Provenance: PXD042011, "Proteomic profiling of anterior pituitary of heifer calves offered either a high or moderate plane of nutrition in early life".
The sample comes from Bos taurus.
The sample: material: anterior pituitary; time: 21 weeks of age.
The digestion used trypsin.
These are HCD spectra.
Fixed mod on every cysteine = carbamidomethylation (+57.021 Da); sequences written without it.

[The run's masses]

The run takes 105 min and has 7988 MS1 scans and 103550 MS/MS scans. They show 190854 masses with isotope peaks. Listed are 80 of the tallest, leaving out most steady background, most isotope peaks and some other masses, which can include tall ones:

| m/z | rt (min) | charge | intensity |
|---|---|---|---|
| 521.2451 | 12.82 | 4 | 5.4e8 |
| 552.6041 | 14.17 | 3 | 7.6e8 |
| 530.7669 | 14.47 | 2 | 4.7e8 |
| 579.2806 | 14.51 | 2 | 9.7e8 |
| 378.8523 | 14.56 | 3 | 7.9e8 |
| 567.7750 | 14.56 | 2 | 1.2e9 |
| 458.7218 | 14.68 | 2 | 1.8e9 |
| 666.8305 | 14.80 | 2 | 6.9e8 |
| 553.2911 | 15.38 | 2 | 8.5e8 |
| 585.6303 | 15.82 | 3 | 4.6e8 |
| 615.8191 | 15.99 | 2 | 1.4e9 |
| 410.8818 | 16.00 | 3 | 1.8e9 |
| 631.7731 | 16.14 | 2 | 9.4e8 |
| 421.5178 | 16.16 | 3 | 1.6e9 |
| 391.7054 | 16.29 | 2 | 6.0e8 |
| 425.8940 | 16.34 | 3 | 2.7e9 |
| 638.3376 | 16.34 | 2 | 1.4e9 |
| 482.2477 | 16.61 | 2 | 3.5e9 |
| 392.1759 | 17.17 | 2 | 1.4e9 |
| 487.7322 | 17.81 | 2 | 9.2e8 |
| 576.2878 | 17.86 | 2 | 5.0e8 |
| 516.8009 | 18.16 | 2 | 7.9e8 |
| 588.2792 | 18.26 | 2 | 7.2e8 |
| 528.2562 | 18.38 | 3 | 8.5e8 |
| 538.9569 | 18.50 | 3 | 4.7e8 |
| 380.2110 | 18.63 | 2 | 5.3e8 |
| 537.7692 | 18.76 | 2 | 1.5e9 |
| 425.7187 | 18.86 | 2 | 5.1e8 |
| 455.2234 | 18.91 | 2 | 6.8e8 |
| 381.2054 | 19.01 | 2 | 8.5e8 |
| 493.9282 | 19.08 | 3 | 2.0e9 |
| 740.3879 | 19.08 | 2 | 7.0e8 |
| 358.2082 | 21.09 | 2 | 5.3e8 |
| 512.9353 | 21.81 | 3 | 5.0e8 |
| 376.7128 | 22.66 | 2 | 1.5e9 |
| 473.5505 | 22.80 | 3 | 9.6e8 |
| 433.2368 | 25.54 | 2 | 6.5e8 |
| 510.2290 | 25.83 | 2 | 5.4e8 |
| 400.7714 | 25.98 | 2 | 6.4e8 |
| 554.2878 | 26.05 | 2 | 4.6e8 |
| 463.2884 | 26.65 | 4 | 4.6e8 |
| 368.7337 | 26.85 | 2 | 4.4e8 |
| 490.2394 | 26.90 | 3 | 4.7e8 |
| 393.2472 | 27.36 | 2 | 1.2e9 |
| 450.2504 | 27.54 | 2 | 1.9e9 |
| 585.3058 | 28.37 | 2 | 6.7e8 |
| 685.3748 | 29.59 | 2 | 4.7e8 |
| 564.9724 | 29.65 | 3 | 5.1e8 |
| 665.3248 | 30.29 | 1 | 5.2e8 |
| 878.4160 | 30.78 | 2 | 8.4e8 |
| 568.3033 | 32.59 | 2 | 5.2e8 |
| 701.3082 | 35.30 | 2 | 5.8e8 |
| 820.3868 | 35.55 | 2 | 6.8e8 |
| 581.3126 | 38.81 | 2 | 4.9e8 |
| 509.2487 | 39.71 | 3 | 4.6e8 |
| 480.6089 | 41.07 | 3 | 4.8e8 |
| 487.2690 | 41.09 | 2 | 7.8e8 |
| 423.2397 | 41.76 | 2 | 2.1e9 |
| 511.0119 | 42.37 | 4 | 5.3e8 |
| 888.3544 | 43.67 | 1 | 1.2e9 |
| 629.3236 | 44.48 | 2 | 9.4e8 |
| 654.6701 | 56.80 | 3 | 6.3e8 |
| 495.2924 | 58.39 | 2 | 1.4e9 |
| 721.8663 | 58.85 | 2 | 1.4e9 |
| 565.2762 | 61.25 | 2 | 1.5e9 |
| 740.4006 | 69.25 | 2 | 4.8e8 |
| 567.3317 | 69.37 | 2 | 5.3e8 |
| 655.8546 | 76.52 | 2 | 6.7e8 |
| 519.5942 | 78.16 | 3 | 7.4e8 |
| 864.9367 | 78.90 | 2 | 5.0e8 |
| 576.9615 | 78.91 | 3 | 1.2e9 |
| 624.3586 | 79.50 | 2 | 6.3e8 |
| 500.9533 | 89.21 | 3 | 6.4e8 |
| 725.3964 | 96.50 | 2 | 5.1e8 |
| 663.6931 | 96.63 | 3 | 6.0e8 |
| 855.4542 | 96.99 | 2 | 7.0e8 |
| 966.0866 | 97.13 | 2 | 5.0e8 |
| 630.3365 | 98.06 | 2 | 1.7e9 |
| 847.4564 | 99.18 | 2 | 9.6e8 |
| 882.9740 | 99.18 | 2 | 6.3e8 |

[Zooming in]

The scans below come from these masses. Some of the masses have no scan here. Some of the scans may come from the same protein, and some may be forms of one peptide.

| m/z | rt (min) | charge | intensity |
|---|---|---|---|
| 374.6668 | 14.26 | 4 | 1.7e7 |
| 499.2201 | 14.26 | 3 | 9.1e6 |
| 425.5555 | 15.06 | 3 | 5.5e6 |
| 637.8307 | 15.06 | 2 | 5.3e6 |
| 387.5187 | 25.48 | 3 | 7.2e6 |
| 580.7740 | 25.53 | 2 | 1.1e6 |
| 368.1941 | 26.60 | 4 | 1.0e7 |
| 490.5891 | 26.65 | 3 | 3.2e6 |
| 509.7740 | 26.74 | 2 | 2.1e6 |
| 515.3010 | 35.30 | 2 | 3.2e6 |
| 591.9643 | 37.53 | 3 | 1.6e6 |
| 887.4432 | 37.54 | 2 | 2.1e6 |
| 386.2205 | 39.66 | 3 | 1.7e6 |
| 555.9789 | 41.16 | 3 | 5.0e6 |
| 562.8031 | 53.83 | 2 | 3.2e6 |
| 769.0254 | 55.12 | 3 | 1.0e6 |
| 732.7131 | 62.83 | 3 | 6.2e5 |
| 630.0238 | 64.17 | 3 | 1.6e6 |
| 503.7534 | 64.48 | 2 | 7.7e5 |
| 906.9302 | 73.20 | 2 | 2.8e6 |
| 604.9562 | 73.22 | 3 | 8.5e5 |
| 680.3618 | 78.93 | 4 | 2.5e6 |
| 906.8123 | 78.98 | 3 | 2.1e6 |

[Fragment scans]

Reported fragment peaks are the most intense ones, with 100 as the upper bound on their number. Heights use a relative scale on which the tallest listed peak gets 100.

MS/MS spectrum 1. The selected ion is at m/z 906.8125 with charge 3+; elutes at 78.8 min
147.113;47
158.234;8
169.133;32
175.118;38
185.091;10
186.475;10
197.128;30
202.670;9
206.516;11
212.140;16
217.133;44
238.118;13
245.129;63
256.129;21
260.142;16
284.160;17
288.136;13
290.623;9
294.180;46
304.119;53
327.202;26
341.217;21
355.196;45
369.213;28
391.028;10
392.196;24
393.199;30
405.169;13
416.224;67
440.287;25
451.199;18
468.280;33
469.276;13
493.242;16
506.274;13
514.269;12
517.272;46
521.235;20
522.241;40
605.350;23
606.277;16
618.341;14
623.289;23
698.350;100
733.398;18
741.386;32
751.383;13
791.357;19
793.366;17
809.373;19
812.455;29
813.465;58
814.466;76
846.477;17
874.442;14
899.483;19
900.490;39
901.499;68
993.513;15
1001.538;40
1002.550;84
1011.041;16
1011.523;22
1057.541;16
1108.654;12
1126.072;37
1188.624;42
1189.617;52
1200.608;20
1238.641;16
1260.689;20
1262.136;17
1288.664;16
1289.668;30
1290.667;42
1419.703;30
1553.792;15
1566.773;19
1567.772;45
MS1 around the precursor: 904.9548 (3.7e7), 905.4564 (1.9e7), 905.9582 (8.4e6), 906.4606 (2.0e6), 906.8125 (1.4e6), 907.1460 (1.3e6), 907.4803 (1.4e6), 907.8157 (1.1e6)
Candidate: VPSAIHQLYLDSNRIEAIPSGYFK
Confidence: 0.99
Source protein: Prolargin (PRELP, Q9GKN8)
Assignments: y1 147.113, a2 169.133, b2 197.128, internal PSA-H2O 238.118, internal PSA 256.129, b3 284.160, y2 294.180, a4 327.202, b4 355.196, internal PSAI 369.213, a5 440.287, b5 468.280, internal PSAIH 506.274, y4 514.269, y6 698.350, b7 733.398, y13++ 741.386, b8 846.477, y17++ 993.513, b18++ 1011.041, y9 1011.523, y18++ 1057.541, y19++ 1126.072

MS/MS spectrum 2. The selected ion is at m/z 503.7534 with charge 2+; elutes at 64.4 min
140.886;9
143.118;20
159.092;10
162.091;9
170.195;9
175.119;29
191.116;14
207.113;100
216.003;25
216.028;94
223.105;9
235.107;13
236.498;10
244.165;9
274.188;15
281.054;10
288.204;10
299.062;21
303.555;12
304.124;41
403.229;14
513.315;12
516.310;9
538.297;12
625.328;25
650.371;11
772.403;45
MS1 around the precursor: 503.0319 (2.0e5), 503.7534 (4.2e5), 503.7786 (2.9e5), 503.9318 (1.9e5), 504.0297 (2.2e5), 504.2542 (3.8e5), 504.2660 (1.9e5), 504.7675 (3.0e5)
Candidate: SFFSSYLR
Confidence: 0.99
Source protein: Sulfhydryl oxidase (QSOX2, E1BBS6)
Assignments: y1 175.119, a2 207.113, b2 235.107, y2 288.204, y4 538.297, y5 625.328, y6 772.403

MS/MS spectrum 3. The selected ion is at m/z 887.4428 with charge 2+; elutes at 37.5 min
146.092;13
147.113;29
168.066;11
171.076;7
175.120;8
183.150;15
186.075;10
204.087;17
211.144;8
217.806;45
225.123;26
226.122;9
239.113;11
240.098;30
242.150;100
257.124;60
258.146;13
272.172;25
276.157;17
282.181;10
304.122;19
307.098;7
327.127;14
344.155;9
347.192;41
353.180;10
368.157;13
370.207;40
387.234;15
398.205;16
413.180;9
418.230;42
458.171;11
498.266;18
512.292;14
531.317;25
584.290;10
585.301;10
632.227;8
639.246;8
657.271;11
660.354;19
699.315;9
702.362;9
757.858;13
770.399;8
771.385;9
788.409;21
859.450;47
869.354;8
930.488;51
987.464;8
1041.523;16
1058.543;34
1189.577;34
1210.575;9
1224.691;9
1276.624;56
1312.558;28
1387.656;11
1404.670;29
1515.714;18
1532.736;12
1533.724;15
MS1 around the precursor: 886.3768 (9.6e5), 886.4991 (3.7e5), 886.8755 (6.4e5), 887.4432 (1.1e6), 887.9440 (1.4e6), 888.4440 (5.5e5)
Candidate: LQQQSMQAAQELAAEK
Confidence: 0.99
Source protein: Early endosome antigen 1 (EEA1, A0AAA9T7M1)
Assignments: y1 147.113, b2-NH3 225.123, b2 242.150, internal QQ 257.124, y2-H2O 258.146, y2 276.157, internal QQS 344.155, y3 347.192, b3-NH3 353.180, b3 370.207, y4 418.230, b4 498.266, y5 531.317, b5 585.301, y6 660.354, b6-NH3 699.315, y14-H2O++ 757.858, y7-H2O 770.399, y7-NH3 771.385, y7 788.409, y8 859.450, y9 930.488, y10-NH3 1041.523, y10 1058.543, y11 1189.577, y12 1276.624, y13-NH3 1387.656, y13 1404.670, y14-NH3 1515.714, y14 1532.736

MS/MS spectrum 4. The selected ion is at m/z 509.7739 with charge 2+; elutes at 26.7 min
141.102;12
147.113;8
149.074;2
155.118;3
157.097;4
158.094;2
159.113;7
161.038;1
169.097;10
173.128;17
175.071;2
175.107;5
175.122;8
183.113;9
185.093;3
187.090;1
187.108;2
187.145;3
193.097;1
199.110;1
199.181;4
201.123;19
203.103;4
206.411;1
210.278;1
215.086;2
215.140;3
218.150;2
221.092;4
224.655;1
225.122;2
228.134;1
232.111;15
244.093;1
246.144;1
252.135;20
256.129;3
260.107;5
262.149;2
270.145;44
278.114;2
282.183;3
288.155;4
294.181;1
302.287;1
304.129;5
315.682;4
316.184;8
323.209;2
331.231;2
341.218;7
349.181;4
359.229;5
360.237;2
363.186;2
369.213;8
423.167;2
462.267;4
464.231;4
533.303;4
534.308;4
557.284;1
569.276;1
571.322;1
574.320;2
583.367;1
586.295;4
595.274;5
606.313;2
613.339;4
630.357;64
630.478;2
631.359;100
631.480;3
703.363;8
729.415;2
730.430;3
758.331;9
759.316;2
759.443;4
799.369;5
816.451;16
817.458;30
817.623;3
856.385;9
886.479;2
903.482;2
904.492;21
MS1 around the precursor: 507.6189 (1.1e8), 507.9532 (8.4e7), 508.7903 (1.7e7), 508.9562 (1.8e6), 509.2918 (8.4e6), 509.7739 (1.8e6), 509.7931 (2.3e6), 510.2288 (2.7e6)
Candidate: TTLEQDLAK
Confidence: 0.90
Source protein: Early endosome antigen 1 (EEA1, A0AAA9T7M1)
Assignments: y1 147.113, a2 175.107, b2-H2O 185.093, y2-NH3 201.123, b2 203.103, y2 218.150, b3 316.184, y3 331.231, y5 574.320, y6 703.363, y7 816.451
Looks chimeric with: YGGFMTSEK (2+, m/z 510.23): b2 221.092, b3 278.114, y3 363.186, y5 595.274, y7 799.369, y8 856.385

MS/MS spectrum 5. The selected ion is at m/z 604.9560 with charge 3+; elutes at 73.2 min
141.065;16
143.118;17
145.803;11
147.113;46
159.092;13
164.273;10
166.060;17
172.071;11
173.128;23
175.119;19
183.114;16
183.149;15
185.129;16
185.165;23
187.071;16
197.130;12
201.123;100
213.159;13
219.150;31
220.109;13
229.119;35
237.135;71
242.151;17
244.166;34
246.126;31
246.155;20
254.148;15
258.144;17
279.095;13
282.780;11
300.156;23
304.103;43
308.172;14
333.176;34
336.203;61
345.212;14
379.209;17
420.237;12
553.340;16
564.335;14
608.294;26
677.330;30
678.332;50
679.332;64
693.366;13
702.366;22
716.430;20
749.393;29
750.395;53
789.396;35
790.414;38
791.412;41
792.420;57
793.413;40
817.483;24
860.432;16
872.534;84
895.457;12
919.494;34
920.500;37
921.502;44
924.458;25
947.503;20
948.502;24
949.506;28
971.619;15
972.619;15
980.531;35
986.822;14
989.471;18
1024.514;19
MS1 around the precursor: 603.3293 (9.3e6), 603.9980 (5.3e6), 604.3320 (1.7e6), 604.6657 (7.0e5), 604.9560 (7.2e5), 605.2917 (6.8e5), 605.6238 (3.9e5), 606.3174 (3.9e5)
Candidate: ADLFYDVEASDLETPK
Confidence: 0.90
Source protein: Histidine-rich glycoprotein (HRG, A0AAA9SPT2)
Assignments: y1 147.113, b2 187.071, y4-NH3++ 229.119, y2 244.166, b3 300.156, y3 345.212, y6 702.366, y7 789.396, y8 860.432, y9 989.471

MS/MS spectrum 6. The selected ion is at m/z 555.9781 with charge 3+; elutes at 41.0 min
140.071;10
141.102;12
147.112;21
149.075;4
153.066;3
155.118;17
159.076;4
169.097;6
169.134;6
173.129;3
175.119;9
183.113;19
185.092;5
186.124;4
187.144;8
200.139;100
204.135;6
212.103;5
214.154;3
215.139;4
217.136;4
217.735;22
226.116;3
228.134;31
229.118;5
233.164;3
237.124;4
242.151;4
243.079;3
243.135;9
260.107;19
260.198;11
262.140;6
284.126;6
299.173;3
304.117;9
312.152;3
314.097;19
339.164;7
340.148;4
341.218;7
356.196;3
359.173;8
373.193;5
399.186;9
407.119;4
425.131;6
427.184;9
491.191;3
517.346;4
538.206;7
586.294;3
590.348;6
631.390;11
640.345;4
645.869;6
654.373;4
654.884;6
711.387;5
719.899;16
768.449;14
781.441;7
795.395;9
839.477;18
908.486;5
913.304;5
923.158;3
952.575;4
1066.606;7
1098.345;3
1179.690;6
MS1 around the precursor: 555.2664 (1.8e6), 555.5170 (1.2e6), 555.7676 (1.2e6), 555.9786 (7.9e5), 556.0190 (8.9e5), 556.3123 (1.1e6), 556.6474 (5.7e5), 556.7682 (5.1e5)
Candidate: NLMQLNLAHNTLRK
Confidence: 0.99
Source protein: Prolargin (PRELP, Q9GKN8)
Assignments: y1 147.112, internal TL-CO 187.144, a2 200.139, internal QL-CO 214.154, internal TL 215.139, b2 228.134, internal QL 242.151, internal MQ 260.107, internal LNL 341.218, b3 359.173, y4 517.346, y10++ 590.348, y5 631.390, y11-NH3++ 645.869, y11++ 654.373, y12-NH3++ 711.387, y12++ 719.899, y6 768.449, y7 839.477, y8 952.575, y9 1066.606, y10 1179.690

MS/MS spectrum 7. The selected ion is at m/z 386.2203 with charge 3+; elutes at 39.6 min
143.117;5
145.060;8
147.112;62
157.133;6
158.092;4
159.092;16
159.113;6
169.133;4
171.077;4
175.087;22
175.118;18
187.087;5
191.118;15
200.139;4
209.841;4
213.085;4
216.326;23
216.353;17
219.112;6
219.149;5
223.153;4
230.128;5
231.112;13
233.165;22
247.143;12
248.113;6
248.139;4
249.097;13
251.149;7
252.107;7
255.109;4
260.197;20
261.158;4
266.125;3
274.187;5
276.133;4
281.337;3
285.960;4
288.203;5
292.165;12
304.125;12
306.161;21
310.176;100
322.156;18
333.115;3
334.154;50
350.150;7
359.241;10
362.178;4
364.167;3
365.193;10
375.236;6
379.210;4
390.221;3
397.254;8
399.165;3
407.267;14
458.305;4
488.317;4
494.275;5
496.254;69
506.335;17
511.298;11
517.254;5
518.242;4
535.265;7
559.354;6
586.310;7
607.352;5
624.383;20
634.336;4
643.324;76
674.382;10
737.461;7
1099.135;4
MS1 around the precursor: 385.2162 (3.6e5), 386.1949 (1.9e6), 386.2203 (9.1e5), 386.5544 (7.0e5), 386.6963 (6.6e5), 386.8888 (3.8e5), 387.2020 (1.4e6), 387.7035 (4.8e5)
Candidate: GSQFILNHLK
Confidence: 0.99
Source protein: Protein O-glucosyltransferase 1 (POGLUT1, Q5E9Q1)
Assignments: b2 145.060, y1 147.112, b3-H2O 255.109, y2 260.197, y3 397.254, y4-NH3 494.275, y4 511.298, y5-NH3 607.352, y5 624.383, y6 737.461

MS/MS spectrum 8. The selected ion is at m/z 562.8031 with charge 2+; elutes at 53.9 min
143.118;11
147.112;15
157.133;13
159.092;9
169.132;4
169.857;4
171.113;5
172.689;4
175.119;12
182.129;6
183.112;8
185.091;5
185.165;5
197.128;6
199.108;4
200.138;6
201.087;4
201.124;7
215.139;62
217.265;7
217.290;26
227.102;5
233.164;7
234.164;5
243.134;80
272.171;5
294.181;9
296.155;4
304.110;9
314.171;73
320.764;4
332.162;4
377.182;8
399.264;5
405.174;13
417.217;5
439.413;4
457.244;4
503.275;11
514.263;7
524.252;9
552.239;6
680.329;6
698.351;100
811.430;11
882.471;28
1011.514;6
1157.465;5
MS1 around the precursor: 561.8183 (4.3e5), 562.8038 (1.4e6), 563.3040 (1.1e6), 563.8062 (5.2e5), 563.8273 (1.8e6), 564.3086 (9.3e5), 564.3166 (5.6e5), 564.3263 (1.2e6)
Relative to scan 1, this peptide measures about 1593.82 Da lighter. The peaks in common include scan 1's y1, y2, y4, y6 and y9.
Candidate: IEAIPSGYFK
Confidence: 0.99
Source protein: Prolargin (PRELP, Q9GKN8)
Assignments: y1 147.112, internal PS 185.091, internal EA 201.087, a2 215.139, b2 243.134, y2 294.181, b3 314.171, internal PSGY 405.174, y3 457.244, y4 514.263, y6 698.351, y7 811.430, y8 882.471, y9 1011.514

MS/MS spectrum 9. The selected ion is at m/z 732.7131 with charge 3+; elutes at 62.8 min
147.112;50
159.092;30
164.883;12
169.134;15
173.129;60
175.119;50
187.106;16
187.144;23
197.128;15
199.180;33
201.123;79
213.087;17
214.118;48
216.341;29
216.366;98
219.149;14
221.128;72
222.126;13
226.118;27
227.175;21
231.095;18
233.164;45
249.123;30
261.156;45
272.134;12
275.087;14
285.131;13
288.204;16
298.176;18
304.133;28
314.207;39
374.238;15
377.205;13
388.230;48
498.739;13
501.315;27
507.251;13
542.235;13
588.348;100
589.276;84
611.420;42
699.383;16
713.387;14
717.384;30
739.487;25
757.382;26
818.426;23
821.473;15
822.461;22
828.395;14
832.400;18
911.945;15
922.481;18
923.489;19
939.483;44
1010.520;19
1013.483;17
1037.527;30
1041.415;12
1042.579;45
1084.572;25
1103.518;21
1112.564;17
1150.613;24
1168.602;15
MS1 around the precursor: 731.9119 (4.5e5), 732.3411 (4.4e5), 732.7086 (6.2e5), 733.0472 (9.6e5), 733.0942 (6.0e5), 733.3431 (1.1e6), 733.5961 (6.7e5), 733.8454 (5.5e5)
Candidate: SLREAAEQQVTHLTEELNK
Confidence: 0.90
Source protein: Early endosome antigen 1 (EEA1, A0AAA9T7M1)
Assignments: y1 147.112, a2 173.129, b2 201.123, y2 261.156, y3 374.238, b9-NH3++ 498.739, b9++ 507.251, b7 757.382, b16++ 911.945, y9 1084.572, b10 1112.564

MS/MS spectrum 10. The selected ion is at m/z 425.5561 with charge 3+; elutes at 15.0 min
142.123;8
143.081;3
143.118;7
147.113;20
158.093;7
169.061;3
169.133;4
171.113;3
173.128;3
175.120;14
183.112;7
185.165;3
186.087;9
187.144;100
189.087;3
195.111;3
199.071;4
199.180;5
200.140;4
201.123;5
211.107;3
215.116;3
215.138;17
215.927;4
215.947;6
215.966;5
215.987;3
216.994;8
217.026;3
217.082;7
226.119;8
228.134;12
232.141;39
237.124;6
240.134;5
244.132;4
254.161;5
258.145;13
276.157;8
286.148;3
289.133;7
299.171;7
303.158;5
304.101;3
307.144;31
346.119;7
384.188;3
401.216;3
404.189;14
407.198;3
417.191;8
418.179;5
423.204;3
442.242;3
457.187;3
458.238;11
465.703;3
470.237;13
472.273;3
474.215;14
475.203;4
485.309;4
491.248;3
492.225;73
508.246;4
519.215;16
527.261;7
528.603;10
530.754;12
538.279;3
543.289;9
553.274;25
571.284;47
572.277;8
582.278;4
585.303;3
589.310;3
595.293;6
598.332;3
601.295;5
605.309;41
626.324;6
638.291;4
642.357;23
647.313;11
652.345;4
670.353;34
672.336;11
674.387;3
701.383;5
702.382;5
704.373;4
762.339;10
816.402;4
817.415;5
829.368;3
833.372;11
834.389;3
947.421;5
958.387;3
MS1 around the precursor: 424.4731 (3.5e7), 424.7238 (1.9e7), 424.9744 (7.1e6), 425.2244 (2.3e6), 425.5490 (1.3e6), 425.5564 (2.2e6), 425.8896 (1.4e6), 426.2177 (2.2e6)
Candidate: RPSETVIGQCK
Confidence: 0.99
Source protein: Histidine-rich glycoprotein (HRG, A0AAA9SPT2)
Assignments: y1 147.113, b2 254.161, b5++ 286.148, y2-H2O 289.133, internal IGQ 299.171, y5++ 303.158, y2 307.144, internal GQC 346.119, y3-H2O 417.191, y3-NH3 418.179, a4 442.242, b4 470.237, y4-H2O 474.215, y4 492.225, a5 543.289, b5-H2O 553.274, b5 571.284, y5 605.309, a6 642.357, b6-H2O 652.345, b6 670.353, y6 704.373

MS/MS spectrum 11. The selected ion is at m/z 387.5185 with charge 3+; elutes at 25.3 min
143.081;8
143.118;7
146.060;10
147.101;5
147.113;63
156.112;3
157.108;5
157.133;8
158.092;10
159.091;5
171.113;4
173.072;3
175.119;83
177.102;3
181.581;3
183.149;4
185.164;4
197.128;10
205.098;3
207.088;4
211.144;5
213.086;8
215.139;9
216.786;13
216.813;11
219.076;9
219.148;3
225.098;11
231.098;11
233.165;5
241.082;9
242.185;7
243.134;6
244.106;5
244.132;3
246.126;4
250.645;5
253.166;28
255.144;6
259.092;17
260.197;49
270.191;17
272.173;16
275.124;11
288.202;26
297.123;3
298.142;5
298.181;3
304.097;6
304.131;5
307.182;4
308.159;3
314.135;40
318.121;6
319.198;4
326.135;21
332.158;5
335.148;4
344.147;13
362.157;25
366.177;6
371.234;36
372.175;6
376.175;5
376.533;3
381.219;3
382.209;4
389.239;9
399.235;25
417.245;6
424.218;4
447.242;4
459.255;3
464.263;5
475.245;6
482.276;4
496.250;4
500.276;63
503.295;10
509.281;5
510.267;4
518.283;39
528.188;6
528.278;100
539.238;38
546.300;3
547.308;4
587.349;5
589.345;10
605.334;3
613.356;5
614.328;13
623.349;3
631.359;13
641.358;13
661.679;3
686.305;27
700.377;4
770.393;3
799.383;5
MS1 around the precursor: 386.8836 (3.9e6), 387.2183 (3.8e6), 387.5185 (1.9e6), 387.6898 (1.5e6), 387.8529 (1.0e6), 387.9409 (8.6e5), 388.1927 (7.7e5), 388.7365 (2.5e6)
Candidate: HSHIFGFCR
Confidence: 0.99
Source protein: Histidine-rich glycoprotein (HRG, A0AAA9SPT2)
Assignments: y1-H2O 157.108, y1-NH3 158.092, y1 175.119, b3++ 181.581, b2-H2O 207.088, b2 225.098, y2-NH3 318.121, y2 335.148, b3-H2O 344.147, b3 362.157, b4 475.245, y4 539.238, y5 686.305, y6 799.383

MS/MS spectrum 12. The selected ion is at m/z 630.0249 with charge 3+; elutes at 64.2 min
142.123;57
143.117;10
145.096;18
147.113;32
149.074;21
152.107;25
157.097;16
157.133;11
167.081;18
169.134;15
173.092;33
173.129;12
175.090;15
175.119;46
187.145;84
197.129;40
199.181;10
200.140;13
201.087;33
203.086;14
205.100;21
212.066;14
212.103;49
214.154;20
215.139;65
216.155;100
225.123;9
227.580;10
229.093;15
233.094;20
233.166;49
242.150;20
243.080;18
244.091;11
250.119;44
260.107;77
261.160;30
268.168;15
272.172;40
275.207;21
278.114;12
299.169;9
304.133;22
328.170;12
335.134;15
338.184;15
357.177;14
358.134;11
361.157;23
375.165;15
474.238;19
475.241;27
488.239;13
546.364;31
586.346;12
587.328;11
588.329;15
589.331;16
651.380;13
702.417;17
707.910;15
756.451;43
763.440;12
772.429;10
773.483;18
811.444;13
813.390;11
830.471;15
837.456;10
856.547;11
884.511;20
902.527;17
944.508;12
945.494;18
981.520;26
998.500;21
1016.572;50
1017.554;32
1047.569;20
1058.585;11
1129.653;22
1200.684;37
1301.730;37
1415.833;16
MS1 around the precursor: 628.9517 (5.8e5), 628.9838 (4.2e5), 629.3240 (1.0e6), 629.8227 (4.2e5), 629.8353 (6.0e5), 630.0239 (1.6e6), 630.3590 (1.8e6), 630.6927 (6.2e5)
Candidate: LTMQITALNENLGTIKK
Confidence: 0.99
Source protein: Early endosome antigen 1 (EEA1, A0AAA9T7M1)
Assignments: y1 147.113, a2 187.145, b2-H2O 197.129, b2 215.139, y2 275.207, internal ALN 299.169, b3-H2O 328.170, internal LNE 357.177, internal NEN 358.134, b4 474.238, y5 546.364, b5 587.328, y12++ 651.380, y13++ 707.910, y7-NH3 756.451, y14-NH3++ 763.440, y7 773.483, y15++ 837.456, y8-H2O 884.511, y8 902.527, y9 1016.572, y10 1129.653, y11 1200.684, y12 1301.730

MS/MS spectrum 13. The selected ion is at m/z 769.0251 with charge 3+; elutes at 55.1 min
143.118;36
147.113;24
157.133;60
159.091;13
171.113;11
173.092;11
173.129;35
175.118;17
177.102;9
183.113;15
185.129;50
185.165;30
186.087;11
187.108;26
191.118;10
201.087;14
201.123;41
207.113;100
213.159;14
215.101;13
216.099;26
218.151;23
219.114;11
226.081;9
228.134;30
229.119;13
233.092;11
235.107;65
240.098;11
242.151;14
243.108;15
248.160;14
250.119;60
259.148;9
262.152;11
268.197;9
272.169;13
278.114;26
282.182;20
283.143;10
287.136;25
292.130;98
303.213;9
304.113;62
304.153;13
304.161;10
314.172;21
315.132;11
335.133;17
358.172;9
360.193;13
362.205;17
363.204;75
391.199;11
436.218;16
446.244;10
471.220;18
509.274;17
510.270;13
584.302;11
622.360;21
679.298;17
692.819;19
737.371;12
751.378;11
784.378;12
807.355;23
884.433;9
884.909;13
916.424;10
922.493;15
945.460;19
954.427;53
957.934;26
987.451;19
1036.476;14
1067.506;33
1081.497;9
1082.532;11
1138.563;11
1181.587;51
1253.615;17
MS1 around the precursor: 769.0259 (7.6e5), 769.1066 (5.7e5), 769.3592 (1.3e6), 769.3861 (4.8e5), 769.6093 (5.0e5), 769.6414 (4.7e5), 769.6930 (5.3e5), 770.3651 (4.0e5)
Candidate: YAGVFAENAEDSEGKDIFNTK
Confidence: 0.99
Source protein: C1GALT1-specific chaperone 1 (C1GALT1C1, Q3SX46)
Assignments: y1 147.113, y3-NH3++ 173.092, a2 207.113, internal AGV 228.134, b2 235.107, y2 248.160, b3 292.130, internal AEN 315.132, y6-H2O++ 360.193, y3 362.205, a4 363.204, b4 391.199, y4 509.274, y5 622.360, y6 737.371, y14++ 784.378, y8 922.493, y17++ 957.934, y10 1138.563, y11 1253.615

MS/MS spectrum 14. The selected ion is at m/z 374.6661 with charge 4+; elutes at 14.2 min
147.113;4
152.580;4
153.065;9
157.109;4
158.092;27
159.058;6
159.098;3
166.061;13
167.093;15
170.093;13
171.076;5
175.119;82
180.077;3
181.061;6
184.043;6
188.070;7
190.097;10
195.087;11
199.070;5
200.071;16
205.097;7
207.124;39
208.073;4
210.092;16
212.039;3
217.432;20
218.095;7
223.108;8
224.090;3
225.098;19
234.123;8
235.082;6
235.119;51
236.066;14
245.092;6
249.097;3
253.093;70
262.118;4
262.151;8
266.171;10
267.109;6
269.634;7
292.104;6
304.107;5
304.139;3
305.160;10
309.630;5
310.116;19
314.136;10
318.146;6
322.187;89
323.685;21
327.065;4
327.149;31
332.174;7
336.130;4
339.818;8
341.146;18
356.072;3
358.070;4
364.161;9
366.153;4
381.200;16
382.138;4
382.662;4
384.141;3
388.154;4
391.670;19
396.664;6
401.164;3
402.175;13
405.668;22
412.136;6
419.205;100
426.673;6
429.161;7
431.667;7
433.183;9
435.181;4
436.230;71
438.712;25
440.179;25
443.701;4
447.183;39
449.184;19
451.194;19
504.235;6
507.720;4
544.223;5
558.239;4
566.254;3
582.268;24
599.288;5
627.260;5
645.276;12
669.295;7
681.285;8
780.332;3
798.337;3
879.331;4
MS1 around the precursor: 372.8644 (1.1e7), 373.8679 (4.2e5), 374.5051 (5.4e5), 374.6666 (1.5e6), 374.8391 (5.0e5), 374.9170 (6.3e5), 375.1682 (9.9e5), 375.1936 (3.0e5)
Candidate: DHGHPHESYNFR
Confidence: 0.99
Source protein: Histidine-rich glycoprotein (HRG, A0AAA9SPT2)
Assignments: y1-H2O 157.109, y1-NH3 158.092, y1-NH3 13C 159.098, internal HG-CO 167.093, y1 175.119, internal HG 195.087, internal HP-CO 207.124, b4++ 224.090, a2 225.098, internal NF-CO 234.123, b2-H2O 235.082, internal HP 235.119, internal HE-H2O 249.097, b2 253.093, internal NF 262.118, internal HE 267.109, b3-H2O 292.104, y2-NH3 305.160, b3 310.116, y7+++ 318.146, y2 322.187, b6++ 341.146, internal PHE 364.161, b7-H2O++ 396.664, b7++ 405.668, y3-NH3 419.205, b4-H2O 429.161, y3 436.230, b8-H2O++ 440.179, b8++ 449.184, internal PHES 451.194, b5 544.223, y4-NH3 582.268, y4 599.288, y5-NH3 669.295, b6 681.285, y6-NH3 798.337

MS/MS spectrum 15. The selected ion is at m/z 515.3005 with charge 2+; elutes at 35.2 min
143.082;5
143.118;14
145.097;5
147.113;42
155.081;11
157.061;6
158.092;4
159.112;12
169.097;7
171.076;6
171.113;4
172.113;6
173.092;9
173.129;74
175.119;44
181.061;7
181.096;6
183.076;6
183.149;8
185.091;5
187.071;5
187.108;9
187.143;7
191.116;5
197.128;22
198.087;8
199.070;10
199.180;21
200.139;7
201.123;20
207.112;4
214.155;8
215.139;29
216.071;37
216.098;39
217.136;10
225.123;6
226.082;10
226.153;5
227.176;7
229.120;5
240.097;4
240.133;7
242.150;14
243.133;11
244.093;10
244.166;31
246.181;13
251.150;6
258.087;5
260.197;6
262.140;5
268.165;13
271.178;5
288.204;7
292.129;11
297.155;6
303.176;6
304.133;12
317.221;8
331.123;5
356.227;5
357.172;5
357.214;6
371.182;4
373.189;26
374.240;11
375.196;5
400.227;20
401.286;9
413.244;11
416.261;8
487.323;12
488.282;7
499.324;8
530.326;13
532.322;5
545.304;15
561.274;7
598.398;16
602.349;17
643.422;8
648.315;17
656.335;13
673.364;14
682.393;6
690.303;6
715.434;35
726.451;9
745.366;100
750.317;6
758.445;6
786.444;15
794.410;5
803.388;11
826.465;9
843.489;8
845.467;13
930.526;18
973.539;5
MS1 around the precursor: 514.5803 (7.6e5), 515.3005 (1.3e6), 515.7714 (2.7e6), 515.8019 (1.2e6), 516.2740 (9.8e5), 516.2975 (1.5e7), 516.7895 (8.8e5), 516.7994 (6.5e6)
Candidate: VSQLDIQVK
Confidence: 0.99
Source protein: Early endosome antigen 1 (EEA1, A0AAA9T7M1)
Assignments: y1 147.113, a2 159.112, b2-H2O 169.097, b2 187.108, y4++ 244.166, y2 246.181, b3-H2O 297.155, y3-H2O 356.227, y3-NH3 357.214, y3 374.240, y7-H2O++ 413.244, y4 487.323, y5 602.349, y6 715.434, y7-NH3 826.465, y7 843.489, y8 930.526
Looks chimeric with: NEAQQKSDLELLR (3+, m/z 515.27): y1 175.119, b2 244.093, y2 288.204, y3 401.286, y4 530.326, y6 758.445, y7 845.467

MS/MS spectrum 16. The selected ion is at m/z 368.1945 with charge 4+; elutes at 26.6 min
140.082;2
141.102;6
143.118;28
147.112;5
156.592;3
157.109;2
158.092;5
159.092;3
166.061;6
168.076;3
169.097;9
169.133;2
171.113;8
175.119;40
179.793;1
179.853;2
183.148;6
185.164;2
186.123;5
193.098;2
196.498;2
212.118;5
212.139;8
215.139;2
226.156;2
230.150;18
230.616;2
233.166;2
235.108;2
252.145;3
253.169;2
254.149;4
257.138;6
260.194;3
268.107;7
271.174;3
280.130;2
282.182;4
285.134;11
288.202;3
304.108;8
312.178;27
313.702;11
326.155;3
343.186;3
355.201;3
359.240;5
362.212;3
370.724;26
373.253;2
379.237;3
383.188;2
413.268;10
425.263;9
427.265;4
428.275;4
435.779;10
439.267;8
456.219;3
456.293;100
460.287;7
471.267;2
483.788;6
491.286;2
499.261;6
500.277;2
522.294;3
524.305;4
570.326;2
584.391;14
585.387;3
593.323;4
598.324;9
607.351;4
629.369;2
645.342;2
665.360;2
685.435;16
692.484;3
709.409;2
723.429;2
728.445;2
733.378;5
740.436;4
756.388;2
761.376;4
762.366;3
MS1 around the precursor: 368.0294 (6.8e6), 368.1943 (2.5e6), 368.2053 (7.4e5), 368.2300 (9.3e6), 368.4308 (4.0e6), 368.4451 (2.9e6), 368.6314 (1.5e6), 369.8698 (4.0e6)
Candidate: FHWRPTGYIHR
Confidence: 0.99
Source protein: Histidine-rich glycoprotein (HRG, A0AAA9SPT2)
Assignments: y2++ 156.592, y1-H2O 157.109, y1-NH3 158.092, imm W 159.092, y1 175.119, a2 257.138, b2 285.134, y2 312.178, y3 425.263, y8++ 500.277, y9++ 593.323, y5 645.342

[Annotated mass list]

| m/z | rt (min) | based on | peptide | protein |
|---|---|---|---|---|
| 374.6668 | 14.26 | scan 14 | DHGHPHESYNFR | HRG |
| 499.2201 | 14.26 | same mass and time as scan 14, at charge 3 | DHGHPHESYNFR | HRG |
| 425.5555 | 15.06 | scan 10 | RPSETVIGQCK | HRG |
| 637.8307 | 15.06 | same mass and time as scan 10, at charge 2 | RPSETVIGQCK | HRG |
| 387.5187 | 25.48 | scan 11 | HSHIFGFCR | HRG |
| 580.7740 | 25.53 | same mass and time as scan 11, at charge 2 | HSHIFGFCR | HRG |
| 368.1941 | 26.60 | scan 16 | FHWRPTGYIHR | HRG |
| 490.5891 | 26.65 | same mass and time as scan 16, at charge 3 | FHWRPTGYIHR | HRG |
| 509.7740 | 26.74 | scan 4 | TTLEQDLAK | EEA1 |
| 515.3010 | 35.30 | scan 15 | VSQLDIQVK | EEA1 |
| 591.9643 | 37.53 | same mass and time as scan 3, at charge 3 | LQQQSMQAAQELAAEK | EEA1 |
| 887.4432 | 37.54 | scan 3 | LQQQSMQAAQELAAEK | EEA1 |
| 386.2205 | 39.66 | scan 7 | GSQFILNHLK | POGLUT1 |
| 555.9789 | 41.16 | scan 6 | NLMQLNLAHNTLRK | PRELP |
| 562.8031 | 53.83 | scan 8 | IEAIPSGYFK | PRELP |
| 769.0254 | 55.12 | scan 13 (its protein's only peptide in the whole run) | YAGVFAENAEDSEGKDIFNTK | C1GALT1C1 (rests on one peptide) |
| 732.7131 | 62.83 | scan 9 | SLREAAEQQVTHLTEELNK | EEA1 |
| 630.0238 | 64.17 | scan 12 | LTMQITALNENLGTIKK | EEA1 |
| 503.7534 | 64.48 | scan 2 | SFFSSYLR | QSOX2 |
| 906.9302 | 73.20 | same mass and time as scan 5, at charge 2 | ADLFYDVEASDLETPK | HRG |
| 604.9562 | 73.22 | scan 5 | ADLFYDVEASDLETPK | HRG |
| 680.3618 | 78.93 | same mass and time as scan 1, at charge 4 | VPSAIHQLYLDSNRIEAIPSGYFK | PRELP |
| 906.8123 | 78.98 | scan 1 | VPSAIHQLYLDSNRIEAIPSGYFK | PRELP |

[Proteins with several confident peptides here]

- Scans 1, 6 and 8: 3 peptides of Prolargin (PRELP, Q9GKN8). These scans cover residues 221-234 and 239-262 of its 381 residues.
- Scans 3, 4, 9, 12 and 15: 5 peptides of Early endosome antigen 1 (EEA1, A0AAA9T7M1). These scans cover residues 239-257, 692-700, 1051-1066, 1140-1148 and 1294-1310 of its 1466 residues.
- Scans 5, 10, 11, 14 and 16: 5 peptides of Histidine-rich glycoprotein (HRG, A0AAA9SPT2). These scans cover residues 127-137, 242-266, 316-327 and 489-499 of its 564 residues.